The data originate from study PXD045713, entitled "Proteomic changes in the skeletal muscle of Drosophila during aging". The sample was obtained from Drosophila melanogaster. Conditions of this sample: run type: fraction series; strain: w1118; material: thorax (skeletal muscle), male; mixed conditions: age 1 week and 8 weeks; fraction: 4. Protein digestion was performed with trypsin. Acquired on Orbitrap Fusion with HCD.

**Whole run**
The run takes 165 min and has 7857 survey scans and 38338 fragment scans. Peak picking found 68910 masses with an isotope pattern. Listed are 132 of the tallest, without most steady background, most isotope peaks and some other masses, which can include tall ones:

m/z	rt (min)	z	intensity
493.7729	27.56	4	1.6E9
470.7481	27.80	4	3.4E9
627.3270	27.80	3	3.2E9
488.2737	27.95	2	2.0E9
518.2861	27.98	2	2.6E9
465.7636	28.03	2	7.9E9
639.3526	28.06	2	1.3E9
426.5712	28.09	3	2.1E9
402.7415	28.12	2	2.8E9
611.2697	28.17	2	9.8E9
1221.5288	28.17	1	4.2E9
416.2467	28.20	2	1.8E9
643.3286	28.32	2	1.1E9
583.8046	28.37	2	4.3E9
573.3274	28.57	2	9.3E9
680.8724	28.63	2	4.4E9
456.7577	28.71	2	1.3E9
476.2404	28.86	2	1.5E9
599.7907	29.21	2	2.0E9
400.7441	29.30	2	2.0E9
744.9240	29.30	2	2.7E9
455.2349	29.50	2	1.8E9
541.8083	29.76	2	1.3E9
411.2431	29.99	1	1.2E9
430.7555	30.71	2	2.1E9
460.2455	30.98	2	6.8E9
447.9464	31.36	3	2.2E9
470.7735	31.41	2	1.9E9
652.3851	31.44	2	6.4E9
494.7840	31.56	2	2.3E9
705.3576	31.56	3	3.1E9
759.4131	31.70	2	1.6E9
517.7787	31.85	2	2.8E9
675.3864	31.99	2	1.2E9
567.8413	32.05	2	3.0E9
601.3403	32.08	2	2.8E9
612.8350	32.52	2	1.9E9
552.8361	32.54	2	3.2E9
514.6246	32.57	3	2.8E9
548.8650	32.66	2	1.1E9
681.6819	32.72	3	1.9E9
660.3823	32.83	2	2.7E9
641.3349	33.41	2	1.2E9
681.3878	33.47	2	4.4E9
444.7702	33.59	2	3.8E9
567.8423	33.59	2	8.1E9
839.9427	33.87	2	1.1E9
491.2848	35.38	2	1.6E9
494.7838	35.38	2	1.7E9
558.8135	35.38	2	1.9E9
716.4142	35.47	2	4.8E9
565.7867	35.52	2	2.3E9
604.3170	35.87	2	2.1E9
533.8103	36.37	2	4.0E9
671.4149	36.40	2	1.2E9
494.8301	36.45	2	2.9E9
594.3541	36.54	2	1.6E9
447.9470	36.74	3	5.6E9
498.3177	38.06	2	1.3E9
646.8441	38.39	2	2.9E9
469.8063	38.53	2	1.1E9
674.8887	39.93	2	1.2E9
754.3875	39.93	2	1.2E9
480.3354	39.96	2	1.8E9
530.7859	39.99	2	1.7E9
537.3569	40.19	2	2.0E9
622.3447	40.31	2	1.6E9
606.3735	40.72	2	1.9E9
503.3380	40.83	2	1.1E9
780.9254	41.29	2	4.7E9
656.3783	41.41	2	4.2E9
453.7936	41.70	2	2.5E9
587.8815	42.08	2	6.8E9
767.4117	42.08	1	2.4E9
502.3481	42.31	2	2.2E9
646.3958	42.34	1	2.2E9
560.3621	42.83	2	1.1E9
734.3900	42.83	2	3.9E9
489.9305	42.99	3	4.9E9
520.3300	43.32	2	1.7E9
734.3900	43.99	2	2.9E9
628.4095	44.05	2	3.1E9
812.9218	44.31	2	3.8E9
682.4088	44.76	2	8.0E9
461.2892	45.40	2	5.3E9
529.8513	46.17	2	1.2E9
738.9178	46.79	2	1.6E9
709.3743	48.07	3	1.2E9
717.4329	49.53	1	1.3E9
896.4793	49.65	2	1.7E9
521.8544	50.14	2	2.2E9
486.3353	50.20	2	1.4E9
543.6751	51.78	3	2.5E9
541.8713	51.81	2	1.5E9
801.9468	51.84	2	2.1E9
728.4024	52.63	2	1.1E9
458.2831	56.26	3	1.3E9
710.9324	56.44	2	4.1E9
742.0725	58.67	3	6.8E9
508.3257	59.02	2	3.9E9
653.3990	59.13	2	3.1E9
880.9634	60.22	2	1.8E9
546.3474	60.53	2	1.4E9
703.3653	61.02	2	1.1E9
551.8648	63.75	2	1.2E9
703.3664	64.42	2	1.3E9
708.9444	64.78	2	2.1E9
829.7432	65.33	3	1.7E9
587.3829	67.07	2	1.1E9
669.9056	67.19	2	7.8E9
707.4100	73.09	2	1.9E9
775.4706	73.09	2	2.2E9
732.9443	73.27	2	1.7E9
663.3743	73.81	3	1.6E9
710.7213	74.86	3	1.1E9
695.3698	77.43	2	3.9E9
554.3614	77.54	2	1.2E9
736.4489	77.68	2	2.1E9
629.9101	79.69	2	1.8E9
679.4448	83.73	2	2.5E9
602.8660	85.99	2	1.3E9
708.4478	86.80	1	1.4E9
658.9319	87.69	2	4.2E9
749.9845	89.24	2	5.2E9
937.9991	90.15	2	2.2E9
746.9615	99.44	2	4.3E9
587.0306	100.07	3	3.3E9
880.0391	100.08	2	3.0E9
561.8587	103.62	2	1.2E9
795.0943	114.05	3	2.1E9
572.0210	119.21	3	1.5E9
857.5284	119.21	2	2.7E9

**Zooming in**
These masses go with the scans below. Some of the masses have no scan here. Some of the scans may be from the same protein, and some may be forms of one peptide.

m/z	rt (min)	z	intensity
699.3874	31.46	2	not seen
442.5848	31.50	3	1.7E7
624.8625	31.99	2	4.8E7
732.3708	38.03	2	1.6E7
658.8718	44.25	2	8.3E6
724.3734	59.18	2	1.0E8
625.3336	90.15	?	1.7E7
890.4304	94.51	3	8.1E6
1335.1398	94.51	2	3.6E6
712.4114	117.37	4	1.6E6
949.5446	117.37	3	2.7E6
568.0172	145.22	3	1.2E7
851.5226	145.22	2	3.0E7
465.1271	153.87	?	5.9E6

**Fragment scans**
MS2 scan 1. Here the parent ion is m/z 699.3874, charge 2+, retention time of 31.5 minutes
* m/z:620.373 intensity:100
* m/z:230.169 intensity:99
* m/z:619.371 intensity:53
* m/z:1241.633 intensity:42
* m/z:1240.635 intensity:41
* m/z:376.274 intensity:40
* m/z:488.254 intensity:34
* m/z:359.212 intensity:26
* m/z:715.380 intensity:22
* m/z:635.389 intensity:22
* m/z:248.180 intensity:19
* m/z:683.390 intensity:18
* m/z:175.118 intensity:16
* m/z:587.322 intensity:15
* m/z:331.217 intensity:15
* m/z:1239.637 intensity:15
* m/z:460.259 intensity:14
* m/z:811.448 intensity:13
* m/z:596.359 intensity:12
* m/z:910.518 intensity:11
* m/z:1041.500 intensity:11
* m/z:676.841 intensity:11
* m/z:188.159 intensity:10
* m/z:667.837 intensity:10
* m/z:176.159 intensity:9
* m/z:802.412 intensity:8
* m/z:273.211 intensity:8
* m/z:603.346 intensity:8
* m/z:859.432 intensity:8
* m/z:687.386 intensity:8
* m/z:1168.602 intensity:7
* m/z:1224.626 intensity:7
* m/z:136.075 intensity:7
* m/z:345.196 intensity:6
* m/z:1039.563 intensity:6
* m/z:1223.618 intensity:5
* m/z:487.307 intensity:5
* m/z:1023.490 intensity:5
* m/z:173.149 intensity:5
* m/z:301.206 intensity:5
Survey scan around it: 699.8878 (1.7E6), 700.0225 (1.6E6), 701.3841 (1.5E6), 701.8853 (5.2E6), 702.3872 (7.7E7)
Candidate peptides: {"[TMT6plex]-EEVQSGYK[TMT6plex]": "firm, 99%"}
Source protein: MICOS complex subunit (Mic26-27, Q9VEY5)
Fragment assignments: 376.274 is y1, 596.359 is y3, 683.390 is y4, 811.448 is y5, 910.518 is y6, 1039.563 is y7, 359.212 is b1, 488.254 is b2, 587.322 is b3, 715.380 is b4, 802.412 is b5, 859.432 is b6, 331.217 is a1, 460.259 is a2, 687.386 is a4, 136.075 is imm Y, 230.169 is tag ion

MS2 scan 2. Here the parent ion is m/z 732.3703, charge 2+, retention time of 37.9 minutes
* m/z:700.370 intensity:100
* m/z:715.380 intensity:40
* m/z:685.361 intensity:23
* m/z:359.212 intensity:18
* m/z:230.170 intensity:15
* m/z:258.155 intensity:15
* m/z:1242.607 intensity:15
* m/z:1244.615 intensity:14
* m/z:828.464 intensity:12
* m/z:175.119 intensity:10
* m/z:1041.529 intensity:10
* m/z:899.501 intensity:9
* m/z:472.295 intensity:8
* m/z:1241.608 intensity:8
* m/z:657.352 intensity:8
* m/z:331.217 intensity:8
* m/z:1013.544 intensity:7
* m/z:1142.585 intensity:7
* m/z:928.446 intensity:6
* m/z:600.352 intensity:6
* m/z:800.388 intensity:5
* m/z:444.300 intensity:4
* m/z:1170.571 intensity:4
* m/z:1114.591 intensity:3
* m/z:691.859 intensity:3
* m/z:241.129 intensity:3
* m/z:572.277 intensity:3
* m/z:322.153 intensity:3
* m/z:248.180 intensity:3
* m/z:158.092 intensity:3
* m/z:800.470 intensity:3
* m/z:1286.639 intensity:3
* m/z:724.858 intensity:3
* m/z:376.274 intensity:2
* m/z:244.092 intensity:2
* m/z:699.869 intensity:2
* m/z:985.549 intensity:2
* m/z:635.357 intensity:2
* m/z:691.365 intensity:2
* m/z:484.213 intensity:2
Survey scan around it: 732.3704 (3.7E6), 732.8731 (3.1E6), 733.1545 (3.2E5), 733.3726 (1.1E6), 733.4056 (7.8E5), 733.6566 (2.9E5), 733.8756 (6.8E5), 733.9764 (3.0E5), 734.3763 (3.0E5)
Candidate peptides: {"[TMT6plex]-EIQDIANEM[Oxidation]R": "firm, 99%"}
Source protein: Mitochondrial proton/calcium exchanger protein (Letm1, P91927)
Fragment assignments: 175.119 is y1, 322.153 is y2, 359.212 is b1, 472.295 is b2, 600.352 is b3, 715.380 is b4, 828.464 is b5, 899.501 is b6, 1013.544 is b7, 1142.585 is b8, 158.092 is y1-NH3, 258.155 is y2-CH4SO, 572.277 is y5-CH4SO, 685.361 is y6-CH4SO, 800.388 is y7-CH4SO, 928.446 is y8-CH4SO, 1041.529 is y9-CH4SO, 331.217 is a1, 444.300 is a2, 800.470 is a5, 985.549 is a7, 1114.591 is a8, 700.370 is p-CH4SO²⁺, 230.170 is tag ion

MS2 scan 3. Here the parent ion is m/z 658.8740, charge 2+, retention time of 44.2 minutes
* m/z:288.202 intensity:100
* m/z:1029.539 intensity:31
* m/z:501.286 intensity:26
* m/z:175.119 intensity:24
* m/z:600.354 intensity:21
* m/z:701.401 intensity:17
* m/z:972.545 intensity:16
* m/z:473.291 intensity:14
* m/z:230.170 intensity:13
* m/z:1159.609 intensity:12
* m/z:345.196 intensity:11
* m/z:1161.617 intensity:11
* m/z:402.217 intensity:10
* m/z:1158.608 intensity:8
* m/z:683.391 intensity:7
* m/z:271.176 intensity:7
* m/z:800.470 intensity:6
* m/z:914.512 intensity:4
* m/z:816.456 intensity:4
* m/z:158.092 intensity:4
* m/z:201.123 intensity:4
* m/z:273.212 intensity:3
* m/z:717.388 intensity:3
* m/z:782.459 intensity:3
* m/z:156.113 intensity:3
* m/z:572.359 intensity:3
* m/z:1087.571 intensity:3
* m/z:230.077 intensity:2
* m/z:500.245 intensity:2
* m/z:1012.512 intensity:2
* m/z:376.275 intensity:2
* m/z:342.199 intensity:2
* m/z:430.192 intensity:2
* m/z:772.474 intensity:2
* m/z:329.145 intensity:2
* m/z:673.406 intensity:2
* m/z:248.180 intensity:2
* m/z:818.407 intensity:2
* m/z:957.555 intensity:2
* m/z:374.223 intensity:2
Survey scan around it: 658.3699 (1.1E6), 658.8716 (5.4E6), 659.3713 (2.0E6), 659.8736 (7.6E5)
Candidate peptides: {"[TMT6plex]-DGVVTVNDIR": "firm, 99%"}
Source protein: Mitochondrial proton/calcium exchanger protein (Letm1, P91927)
Fragment assignments: 175.119 is y1, 288.202 is y2, 717.388 is y6, 816.456 is y7, 972.545 is y9, 345.196 is b1, 402.217 is b2, 501.286 is b3, 600.354 is b4, 701.401 is b5, 800.470 is b6, 914.512 is b7, 1029.539 is b8, 158.092 is y1-NH3, 271.176 is y2-NH3, 500.245 is y4-NH3, 683.391 is b5-H2O, 782.459 is b6-H2O, 1012.512 is b8-NH3, 374.223 is a2, 473.291 is a3, 572.359 is a4, 673.406 is a5, 772.474 is a6, 201.123 is internal VT, 230.077 is internal ND, 329.145 is internal VND, 430.192 is internal TVND, 230.170 is tag ion

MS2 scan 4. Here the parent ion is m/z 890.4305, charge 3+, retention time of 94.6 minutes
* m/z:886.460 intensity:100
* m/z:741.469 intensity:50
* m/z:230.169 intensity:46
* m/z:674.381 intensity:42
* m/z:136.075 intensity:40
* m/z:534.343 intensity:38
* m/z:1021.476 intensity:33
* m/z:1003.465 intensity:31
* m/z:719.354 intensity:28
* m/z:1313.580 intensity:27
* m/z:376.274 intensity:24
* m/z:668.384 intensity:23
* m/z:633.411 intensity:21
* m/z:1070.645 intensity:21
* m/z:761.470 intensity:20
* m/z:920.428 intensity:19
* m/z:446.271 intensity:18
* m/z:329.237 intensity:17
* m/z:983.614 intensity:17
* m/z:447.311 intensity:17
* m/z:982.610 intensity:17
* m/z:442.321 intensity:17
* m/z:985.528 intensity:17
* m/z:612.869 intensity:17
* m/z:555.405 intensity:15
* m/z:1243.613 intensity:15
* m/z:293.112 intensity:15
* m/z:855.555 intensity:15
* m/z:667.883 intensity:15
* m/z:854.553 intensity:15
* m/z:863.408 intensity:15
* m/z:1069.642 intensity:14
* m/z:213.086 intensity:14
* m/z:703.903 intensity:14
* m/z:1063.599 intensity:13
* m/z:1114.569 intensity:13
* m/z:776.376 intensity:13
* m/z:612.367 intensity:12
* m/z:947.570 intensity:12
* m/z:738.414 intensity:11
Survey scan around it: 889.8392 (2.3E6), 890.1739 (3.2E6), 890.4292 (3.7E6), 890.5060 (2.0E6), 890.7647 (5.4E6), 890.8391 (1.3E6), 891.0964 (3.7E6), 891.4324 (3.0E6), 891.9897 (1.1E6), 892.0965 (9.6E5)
Candidate peptides: {"[TMT6plex]-WSTDGSGTYEIEEVPDVELGTR": "firm, 99%"}
Source protein: Heat shock protein 75 kDa, mitochondrial (Trap1, A1Z6L9)
Fragment assignments: 446.271 is y4, 674.381 is y6, 886.460 is y8, 985.528 is y9, 1114.569 is y10, 1243.613 is y11, 719.354 is b4, 776.376 is b5, 863.408 is b6, 920.428 is b7, 1021.476 is b8, 1313.580 is b10, 1003.465 is b8-H2O, 213.086 is internal PD, 293.112 is internal YE, 136.075 is imm Y, 230.169 is tag ion
Probable co-eluting peptide: [TMT6plex]-VLLADLQSHQASIDSVQVSAK[TMT6plex]/3 at m/z 889.84, with 376.274 is y1, 442.321 is b2, 447.311 is y2, 534.343 is y3, 555.405 is b3, 633.411 is y4, 741.469 is b5, 761.470 is y5, 854.553 is b6, 947.570 is y7, 982.610 is b7, 1069.642 is b8

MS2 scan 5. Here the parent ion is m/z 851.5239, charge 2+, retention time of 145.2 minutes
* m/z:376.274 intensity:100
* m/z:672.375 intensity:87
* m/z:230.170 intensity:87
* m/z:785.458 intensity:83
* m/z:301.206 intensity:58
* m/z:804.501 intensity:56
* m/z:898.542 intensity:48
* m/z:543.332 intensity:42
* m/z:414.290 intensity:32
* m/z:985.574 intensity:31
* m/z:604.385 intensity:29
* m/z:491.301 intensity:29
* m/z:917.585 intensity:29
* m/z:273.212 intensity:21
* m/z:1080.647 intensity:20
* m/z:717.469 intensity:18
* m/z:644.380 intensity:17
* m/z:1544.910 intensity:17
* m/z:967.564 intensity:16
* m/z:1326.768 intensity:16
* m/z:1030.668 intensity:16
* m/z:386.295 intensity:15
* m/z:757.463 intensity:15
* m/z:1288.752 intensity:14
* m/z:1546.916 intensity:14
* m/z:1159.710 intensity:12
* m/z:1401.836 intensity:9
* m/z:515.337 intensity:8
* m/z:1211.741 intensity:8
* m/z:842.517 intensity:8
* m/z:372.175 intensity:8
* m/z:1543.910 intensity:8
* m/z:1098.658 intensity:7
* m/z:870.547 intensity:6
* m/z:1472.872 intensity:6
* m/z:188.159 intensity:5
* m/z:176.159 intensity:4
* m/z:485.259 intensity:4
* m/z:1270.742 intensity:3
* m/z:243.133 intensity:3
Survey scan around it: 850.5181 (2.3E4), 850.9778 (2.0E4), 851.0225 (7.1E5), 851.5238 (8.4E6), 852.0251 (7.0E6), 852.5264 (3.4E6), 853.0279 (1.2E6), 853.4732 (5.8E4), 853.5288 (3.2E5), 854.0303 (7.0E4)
Candidate peptides: {"[TMT6plex]-AIEELISLLDK[TMT6plex]": "firm, 99%"}
Source protein: Mitochondrial proton/calcium exchanger protein (Letm1, P91927)
Fragment assignments: 376.274 is y1, 491.301 is y2, 604.385 is y3, 717.469 is y4, 804.501 is y5, 917.585 is y6, 1030.668 is y7, 1159.710 is y8, 1288.752 is y9, 1401.836 is y10, 301.206 is b1, 414.290 is b2, 543.332 is b3, 672.375 is b4, 785.458 is b5, 898.542 is b6, 985.574 is b7, 1098.658 is b8, 1211.741 is b9, 1326.768 is b10, 1270.742 is y9-H2O, 967.564 is b7-H2O, 1080.647 is b8-H2O, 273.212 is a1, 386.295 is a2, 515.337 is a3, 644.380 is a4, 757.463 is a5, 870.547 is a6, 842.517 is p-H2O²⁺, 243.133 is internal IE, 372.175 is internal IEE, 485.259 is internal IEEL, 230.170 is tag ion

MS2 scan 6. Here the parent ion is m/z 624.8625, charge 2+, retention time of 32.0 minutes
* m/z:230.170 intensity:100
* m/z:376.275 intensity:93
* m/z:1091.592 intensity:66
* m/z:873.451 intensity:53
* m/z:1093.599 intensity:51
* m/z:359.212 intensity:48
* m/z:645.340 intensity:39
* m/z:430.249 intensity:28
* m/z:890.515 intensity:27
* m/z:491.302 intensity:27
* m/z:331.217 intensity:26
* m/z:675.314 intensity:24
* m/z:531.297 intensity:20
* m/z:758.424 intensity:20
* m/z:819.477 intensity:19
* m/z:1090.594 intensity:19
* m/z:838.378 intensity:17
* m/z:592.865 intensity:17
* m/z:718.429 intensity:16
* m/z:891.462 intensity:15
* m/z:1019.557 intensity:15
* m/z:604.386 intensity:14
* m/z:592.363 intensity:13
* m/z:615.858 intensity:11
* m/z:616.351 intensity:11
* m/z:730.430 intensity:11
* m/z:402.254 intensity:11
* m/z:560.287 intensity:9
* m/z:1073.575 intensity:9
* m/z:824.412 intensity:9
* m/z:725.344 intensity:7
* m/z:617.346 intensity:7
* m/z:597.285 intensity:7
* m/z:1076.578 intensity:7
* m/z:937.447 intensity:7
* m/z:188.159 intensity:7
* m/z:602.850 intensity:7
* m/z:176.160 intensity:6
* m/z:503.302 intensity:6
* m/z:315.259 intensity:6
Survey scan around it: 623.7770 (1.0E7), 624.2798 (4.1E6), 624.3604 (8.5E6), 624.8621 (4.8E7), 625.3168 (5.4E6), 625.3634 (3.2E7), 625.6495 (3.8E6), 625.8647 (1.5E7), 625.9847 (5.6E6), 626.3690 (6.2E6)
Candidate peptides: {"[TMT6plex]-EATNIDK[TMT6plex]": "firm, 99%"}
Source protein: Mitochondrial proton/calcium exchanger protein (Letm1, P91927)
Fragment assignments: 376.275 is y1, 491.302 is y2, 604.386 is y3, 718.429 is y4, 819.477 is y5, 890.515 is y6, 359.212 is b1, 430.249 is b2, 531.297 is b3, 645.340 is b4, 758.424 is b5, 873.451 is b6, 331.217 is a1, 402.254 is a2, 503.302 is a3, 617.346 is a4, 730.430 is a5, 615.858 is p-H2O²⁺, 616.351 is p-NH3²⁺, 230.170 is tag ion
Probable co-eluting peptide: [TMT6plex]-TNDDYVIVQGNHNR/3 at m/z 625.32, with 560.287 is b3, 597.285 is y5, 675.314 is b4, 725.344 is y6, 824.412 is y7, 838.378 is b5, 937.447 is b6

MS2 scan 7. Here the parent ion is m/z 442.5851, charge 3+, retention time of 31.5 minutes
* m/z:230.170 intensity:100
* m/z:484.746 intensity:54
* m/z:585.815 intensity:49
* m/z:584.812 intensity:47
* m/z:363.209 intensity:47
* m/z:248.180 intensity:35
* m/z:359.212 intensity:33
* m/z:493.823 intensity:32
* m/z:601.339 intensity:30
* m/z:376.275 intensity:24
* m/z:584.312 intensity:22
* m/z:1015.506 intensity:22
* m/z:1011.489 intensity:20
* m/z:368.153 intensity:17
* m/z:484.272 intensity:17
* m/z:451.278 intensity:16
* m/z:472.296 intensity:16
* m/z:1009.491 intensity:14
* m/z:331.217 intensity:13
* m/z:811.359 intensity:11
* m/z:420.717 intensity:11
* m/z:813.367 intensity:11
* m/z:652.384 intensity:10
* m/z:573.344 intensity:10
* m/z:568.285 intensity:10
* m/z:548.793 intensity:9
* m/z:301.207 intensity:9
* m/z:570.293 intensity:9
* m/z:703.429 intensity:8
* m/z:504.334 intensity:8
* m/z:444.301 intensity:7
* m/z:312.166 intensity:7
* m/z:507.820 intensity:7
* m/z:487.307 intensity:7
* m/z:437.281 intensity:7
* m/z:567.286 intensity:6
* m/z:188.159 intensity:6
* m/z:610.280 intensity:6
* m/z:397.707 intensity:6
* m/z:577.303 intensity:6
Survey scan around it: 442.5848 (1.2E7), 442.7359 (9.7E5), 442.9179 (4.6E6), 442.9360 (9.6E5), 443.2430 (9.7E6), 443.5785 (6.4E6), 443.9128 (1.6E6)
Candidate peptides: {"[TMT6plex]-EELADYK[TMT6plex]": "tentative, 50%"}
Source protein: Mitochondrial proton/calcium exchanger protein (Letm1, P91927), if the peptide is right
Fragment assignments: 376.275 is y1, 363.209 is y4²⁺, 484.272 is y6²⁺, 359.212 is b1, 601.339 is b3, 331.217 is a1, 573.344 is a3, 230.170 is tag ion

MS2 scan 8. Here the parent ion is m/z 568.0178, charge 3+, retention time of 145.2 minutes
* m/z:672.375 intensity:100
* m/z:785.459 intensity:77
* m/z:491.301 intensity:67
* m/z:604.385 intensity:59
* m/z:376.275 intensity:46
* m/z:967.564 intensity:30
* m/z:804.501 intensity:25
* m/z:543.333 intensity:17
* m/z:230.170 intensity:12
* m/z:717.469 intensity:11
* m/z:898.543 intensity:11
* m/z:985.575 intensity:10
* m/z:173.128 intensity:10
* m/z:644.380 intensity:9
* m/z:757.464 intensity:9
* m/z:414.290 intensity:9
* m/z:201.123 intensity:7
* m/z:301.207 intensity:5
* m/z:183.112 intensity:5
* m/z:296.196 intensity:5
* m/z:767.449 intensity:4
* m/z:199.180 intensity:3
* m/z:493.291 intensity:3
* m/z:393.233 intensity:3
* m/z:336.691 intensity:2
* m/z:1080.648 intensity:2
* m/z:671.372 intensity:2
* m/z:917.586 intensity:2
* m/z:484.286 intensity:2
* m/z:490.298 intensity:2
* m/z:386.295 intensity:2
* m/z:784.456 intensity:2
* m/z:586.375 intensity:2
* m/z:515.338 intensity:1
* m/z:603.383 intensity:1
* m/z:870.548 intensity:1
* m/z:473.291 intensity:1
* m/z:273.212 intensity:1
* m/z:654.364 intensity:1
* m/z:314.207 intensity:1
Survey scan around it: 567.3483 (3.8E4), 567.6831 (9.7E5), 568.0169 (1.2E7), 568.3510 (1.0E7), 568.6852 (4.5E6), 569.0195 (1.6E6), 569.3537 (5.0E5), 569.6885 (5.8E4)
The same neutral mass as scan 5, at another charge and at about the same time. Recurring here: scan 5's b6, b7, y1, y2, y3, y4, y5 and y6.
Candidate peptides: {"[TMT6plex]-AIEELISLLDK[TMT6plex]": "firm, 99%"}
Source protein: Mitochondrial proton/calcium exchanger protein (Letm1, P91927)
Fragment assignments: 376.275 is y1, 491.301 is y2, 604.385 is y3, 717.469 is y4, 804.501 is y5, 917.586 is y6, 301.207 is b1, 414.290 is b2, 543.333 is b3, 672.375 is b4, 785.459 is b5, 898.543 is b6, 985.575 is b7, 473.291 is y2-H2O, 586.375 is y3-H2O, 654.364 is b4-H2O, 767.449 is b5-H2O, 967.564 is b7-H2O, 1080.648 is b8-H2O, 273.212 is a1, 386.295 is a2, 515.338 is a3, 644.380 is a4, 757.464 is a5, 870.548 is a6, 173.128 is internal IS-CO, 183.112 is internal IS-H2O, 201.123 is internal IS, 296.196 is internal LIS-H2O, 314.207 is internal LIS, 230.170 is tag ion

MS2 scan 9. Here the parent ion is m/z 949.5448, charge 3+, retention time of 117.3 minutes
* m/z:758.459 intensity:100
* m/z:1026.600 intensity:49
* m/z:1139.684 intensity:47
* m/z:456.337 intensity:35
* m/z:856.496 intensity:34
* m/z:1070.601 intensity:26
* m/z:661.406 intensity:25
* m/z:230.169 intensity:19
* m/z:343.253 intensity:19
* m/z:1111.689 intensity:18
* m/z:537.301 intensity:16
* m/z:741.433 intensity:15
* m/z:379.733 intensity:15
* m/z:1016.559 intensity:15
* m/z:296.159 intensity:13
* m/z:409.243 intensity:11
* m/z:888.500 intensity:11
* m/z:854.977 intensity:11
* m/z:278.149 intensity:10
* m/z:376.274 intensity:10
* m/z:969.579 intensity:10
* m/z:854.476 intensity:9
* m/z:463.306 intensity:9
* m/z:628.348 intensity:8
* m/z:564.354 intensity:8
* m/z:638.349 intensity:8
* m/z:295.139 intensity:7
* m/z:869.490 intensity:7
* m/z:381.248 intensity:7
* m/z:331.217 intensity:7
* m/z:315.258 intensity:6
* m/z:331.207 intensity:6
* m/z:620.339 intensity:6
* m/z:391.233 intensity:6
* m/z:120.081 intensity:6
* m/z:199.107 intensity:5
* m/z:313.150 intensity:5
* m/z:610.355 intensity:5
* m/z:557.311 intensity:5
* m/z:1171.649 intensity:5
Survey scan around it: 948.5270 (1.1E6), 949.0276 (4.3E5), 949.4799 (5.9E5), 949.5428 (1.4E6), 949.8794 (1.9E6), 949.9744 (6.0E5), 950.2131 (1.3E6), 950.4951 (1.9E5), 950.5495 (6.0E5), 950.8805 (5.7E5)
Candidate peptides: {"[TMT6plex]-ILPSTDIGLPPTIQTPSQPPTSK[TMT6plex]": "firm, 99%"}
Source protein: Mitochondrial proton/calcium exchanger protein (Letm1, P91927)
Fragment assignments: 376.274 is y1, 463.306 is y2, 564.354 is y3, 661.406 is y4, 331.207 is y4²⁺, 758.459 is y5, 379.733 is y5²⁺, 1070.601 is y8, 1171.649 is y9, 854.476 is y14²⁺, 343.253 is b1, 456.337 is b2, 856.496 is b6, 969.579 is b7, 1026.600 is b8, 1139.684 is b9, 741.433 is y5-NH3, 869.490 is y6-NH3, 315.258 is a1, 1111.689 is a9, 199.107 is internal PT, 278.149 is internal PPT-H2O, 295.139 is internal PSQ-H2O, 296.159 is internal PPT, 313.150 is internal PSQ, 381.248 is internal IGLP, 409.243 is internal LPPT, 537.301 is internal PPTIQ, 638.349 is internal PPTIQT, 230.169 is tag ion, 854.977 is y14²⁺+i

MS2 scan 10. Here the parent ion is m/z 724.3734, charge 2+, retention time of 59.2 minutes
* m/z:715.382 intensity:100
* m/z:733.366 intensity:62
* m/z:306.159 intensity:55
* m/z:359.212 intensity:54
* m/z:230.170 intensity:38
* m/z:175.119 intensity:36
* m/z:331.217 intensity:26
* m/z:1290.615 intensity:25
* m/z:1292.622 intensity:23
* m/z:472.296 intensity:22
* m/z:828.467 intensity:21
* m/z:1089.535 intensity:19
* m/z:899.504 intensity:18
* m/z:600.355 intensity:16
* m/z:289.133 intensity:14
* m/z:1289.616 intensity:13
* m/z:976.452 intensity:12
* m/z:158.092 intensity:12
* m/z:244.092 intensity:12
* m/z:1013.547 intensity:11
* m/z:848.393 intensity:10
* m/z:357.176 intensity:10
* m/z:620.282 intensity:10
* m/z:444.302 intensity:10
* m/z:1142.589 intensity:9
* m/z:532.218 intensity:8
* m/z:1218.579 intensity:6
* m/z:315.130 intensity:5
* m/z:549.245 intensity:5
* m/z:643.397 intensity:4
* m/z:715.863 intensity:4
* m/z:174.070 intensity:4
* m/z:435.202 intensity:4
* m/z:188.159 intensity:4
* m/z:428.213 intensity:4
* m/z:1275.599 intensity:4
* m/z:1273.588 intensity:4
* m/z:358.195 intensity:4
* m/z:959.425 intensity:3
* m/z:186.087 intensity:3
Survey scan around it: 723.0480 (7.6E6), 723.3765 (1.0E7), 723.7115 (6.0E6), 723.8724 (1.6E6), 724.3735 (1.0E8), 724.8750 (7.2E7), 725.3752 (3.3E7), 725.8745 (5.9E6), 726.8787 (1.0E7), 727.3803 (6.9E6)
Against scan 2, this peptide measures about 15.99 Da lighter. The peaks in common include that scan's b2, b3, b4, b5, b6, b7, b8 and y1. Moved by the same mass: that scan's y2 to 306.159.
Candidate peptides: {"[TMT6plex]-EIQDIANEMR": "firm, 99%"}
Source protein: Mitochondrial proton/calcium exchanger protein (Letm1, P91927)
Fragment assignments: 175.119 is y1, 306.159 is y2, 435.202 is y3, 549.245 is y4, 620.282 is y5, 733.366 is y6, 848.393 is y7, 976.452 is y8, 1089.535 is y9, 359.212 is b1, 472.296 is b2, 600.355 is b3, 715.382 is b4, 828.467 is b5, 899.504 is b6, 1013.547 is b7, 1142.589 is b8, 158.092 is y1-NH3, 289.133 is y2-NH3, 532.218 is y4-NH3, 959.425 is y8-NH3, 331.217 is a1, 444.302 is a2, 715.863 is p-NH3²⁺, 186.087 is internal AN, 244.092 is internal QD, 315.130 is internal ANE, 357.176 is internal IQD, 428.213 is internal QDIA, 230.170 is tag ion

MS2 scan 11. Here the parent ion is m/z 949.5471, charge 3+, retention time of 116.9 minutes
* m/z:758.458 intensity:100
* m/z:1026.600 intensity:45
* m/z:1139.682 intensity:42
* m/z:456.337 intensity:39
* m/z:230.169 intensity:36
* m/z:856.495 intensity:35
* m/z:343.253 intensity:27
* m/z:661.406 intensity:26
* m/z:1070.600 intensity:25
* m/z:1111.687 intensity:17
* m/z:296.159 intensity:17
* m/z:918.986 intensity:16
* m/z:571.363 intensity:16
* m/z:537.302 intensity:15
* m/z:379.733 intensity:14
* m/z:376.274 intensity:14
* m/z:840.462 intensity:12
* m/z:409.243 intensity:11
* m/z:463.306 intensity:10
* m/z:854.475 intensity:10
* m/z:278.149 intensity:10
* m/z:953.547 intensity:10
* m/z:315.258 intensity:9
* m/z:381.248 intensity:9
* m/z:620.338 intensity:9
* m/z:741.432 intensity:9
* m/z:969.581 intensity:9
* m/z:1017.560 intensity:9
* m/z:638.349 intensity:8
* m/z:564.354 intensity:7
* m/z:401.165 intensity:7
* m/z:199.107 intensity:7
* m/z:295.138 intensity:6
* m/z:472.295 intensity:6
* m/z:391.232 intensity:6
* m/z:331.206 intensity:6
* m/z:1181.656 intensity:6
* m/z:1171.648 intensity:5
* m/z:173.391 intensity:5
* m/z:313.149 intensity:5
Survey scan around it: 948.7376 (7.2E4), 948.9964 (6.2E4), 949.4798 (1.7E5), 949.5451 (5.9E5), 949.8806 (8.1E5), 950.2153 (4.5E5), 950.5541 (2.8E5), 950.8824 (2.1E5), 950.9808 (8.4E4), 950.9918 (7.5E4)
The same precursor as scan 9 and at about the same time. Recurring here: scan 9's y3, y4, y4²⁺, y5, y5²⁺, y8, y9 and y14²⁺.
Candidate peptides: {"[TMT6plex]-ILPSTDIGLPPTIQTPSQPPTSK[TMT6plex]": "firm, 99%"}
Source protein: Mitochondrial proton/calcium exchanger protein (Letm1, P91927)
Fragment assignments: 376.274 is y1, 463.306 is y2, 564.354 is y3, 661.406 is y4, 331.206 is y4²⁺, 758.458 is y5, 379.733 is y5²⁺, 1070.600 is y8, 1171.648 is y9, 854.475 is y14²⁺, 343.253 is b1, 456.337 is b2, 856.495 is b6, 969.581 is b7, 1026.600 is b8, 1139.682 is b9, 741.432 is y5-NH3, 315.258 is a1, 1111.687 is a9, 199.107 is internal PT, 278.149 is internal PPT-H2O, 295.138 is internal PSQ-H2O, 296.159 is internal PPT, 313.149 is internal PSQ, 381.248 is internal IGLP, 401.165 is internal PSTD, 409.243 is internal LPPT, 537.302 is internal PPTIQ, 638.349 is internal PPTIQT, 230.169 is tag ion

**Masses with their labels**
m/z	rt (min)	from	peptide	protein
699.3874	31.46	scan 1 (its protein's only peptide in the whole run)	[TMT6plex]-EEVQSGYK[TMT6plex]	Mic26-27 (rests on one peptide)
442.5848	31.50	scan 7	[TMT6plex]-EELADYK[TMT6plex] (uncertain)	Letm1, if the peptide is right
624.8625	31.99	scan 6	[TMT6plex]-EATNIDK[TMT6plex]	Letm1
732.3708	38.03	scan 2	[TMT6plex]-EIQDIANEM[Oxidation]R	Letm1
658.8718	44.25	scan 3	[TMT6plex]-DGVVTVNDIR	Letm1
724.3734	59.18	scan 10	[TMT6plex]-EIQDIANEMR	Letm1
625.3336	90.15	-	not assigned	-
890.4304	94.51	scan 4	[TMT6plex]-WSTDGSGTYEIEEVPDVELGTR	Trap1
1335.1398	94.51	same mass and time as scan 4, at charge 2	[TMT6plex]-WSTDGSGTYEIEEVPDVELGTR	Trap1
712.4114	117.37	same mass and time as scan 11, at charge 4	[TMT6plex]-ILPSTDIGLPPTIQTPSQPPTSK[TMT6plex]	Letm1
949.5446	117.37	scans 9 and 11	[TMT6plex]-ILPSTDIGLPPTIQTPSQPPTSK[TMT6plex]	Letm1
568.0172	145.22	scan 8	[TMT6plex]-AIEELISLLDK[TMT6plex]	Letm1
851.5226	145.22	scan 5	[TMT6plex]-AIEELISLLDK[TMT6plex]	Letm1
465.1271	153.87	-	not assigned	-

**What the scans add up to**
- Scans 2, 3, 5, 6, 8, 9, 10 and 11: 5 peptides of Mitochondrial proton/calcium exchanger protein (Letm1, P91927). These scans cover residues 722-728, 787-796, 813-823, 871-880 and 972-994 of its 1013 residues. Scan 7 may belong here too.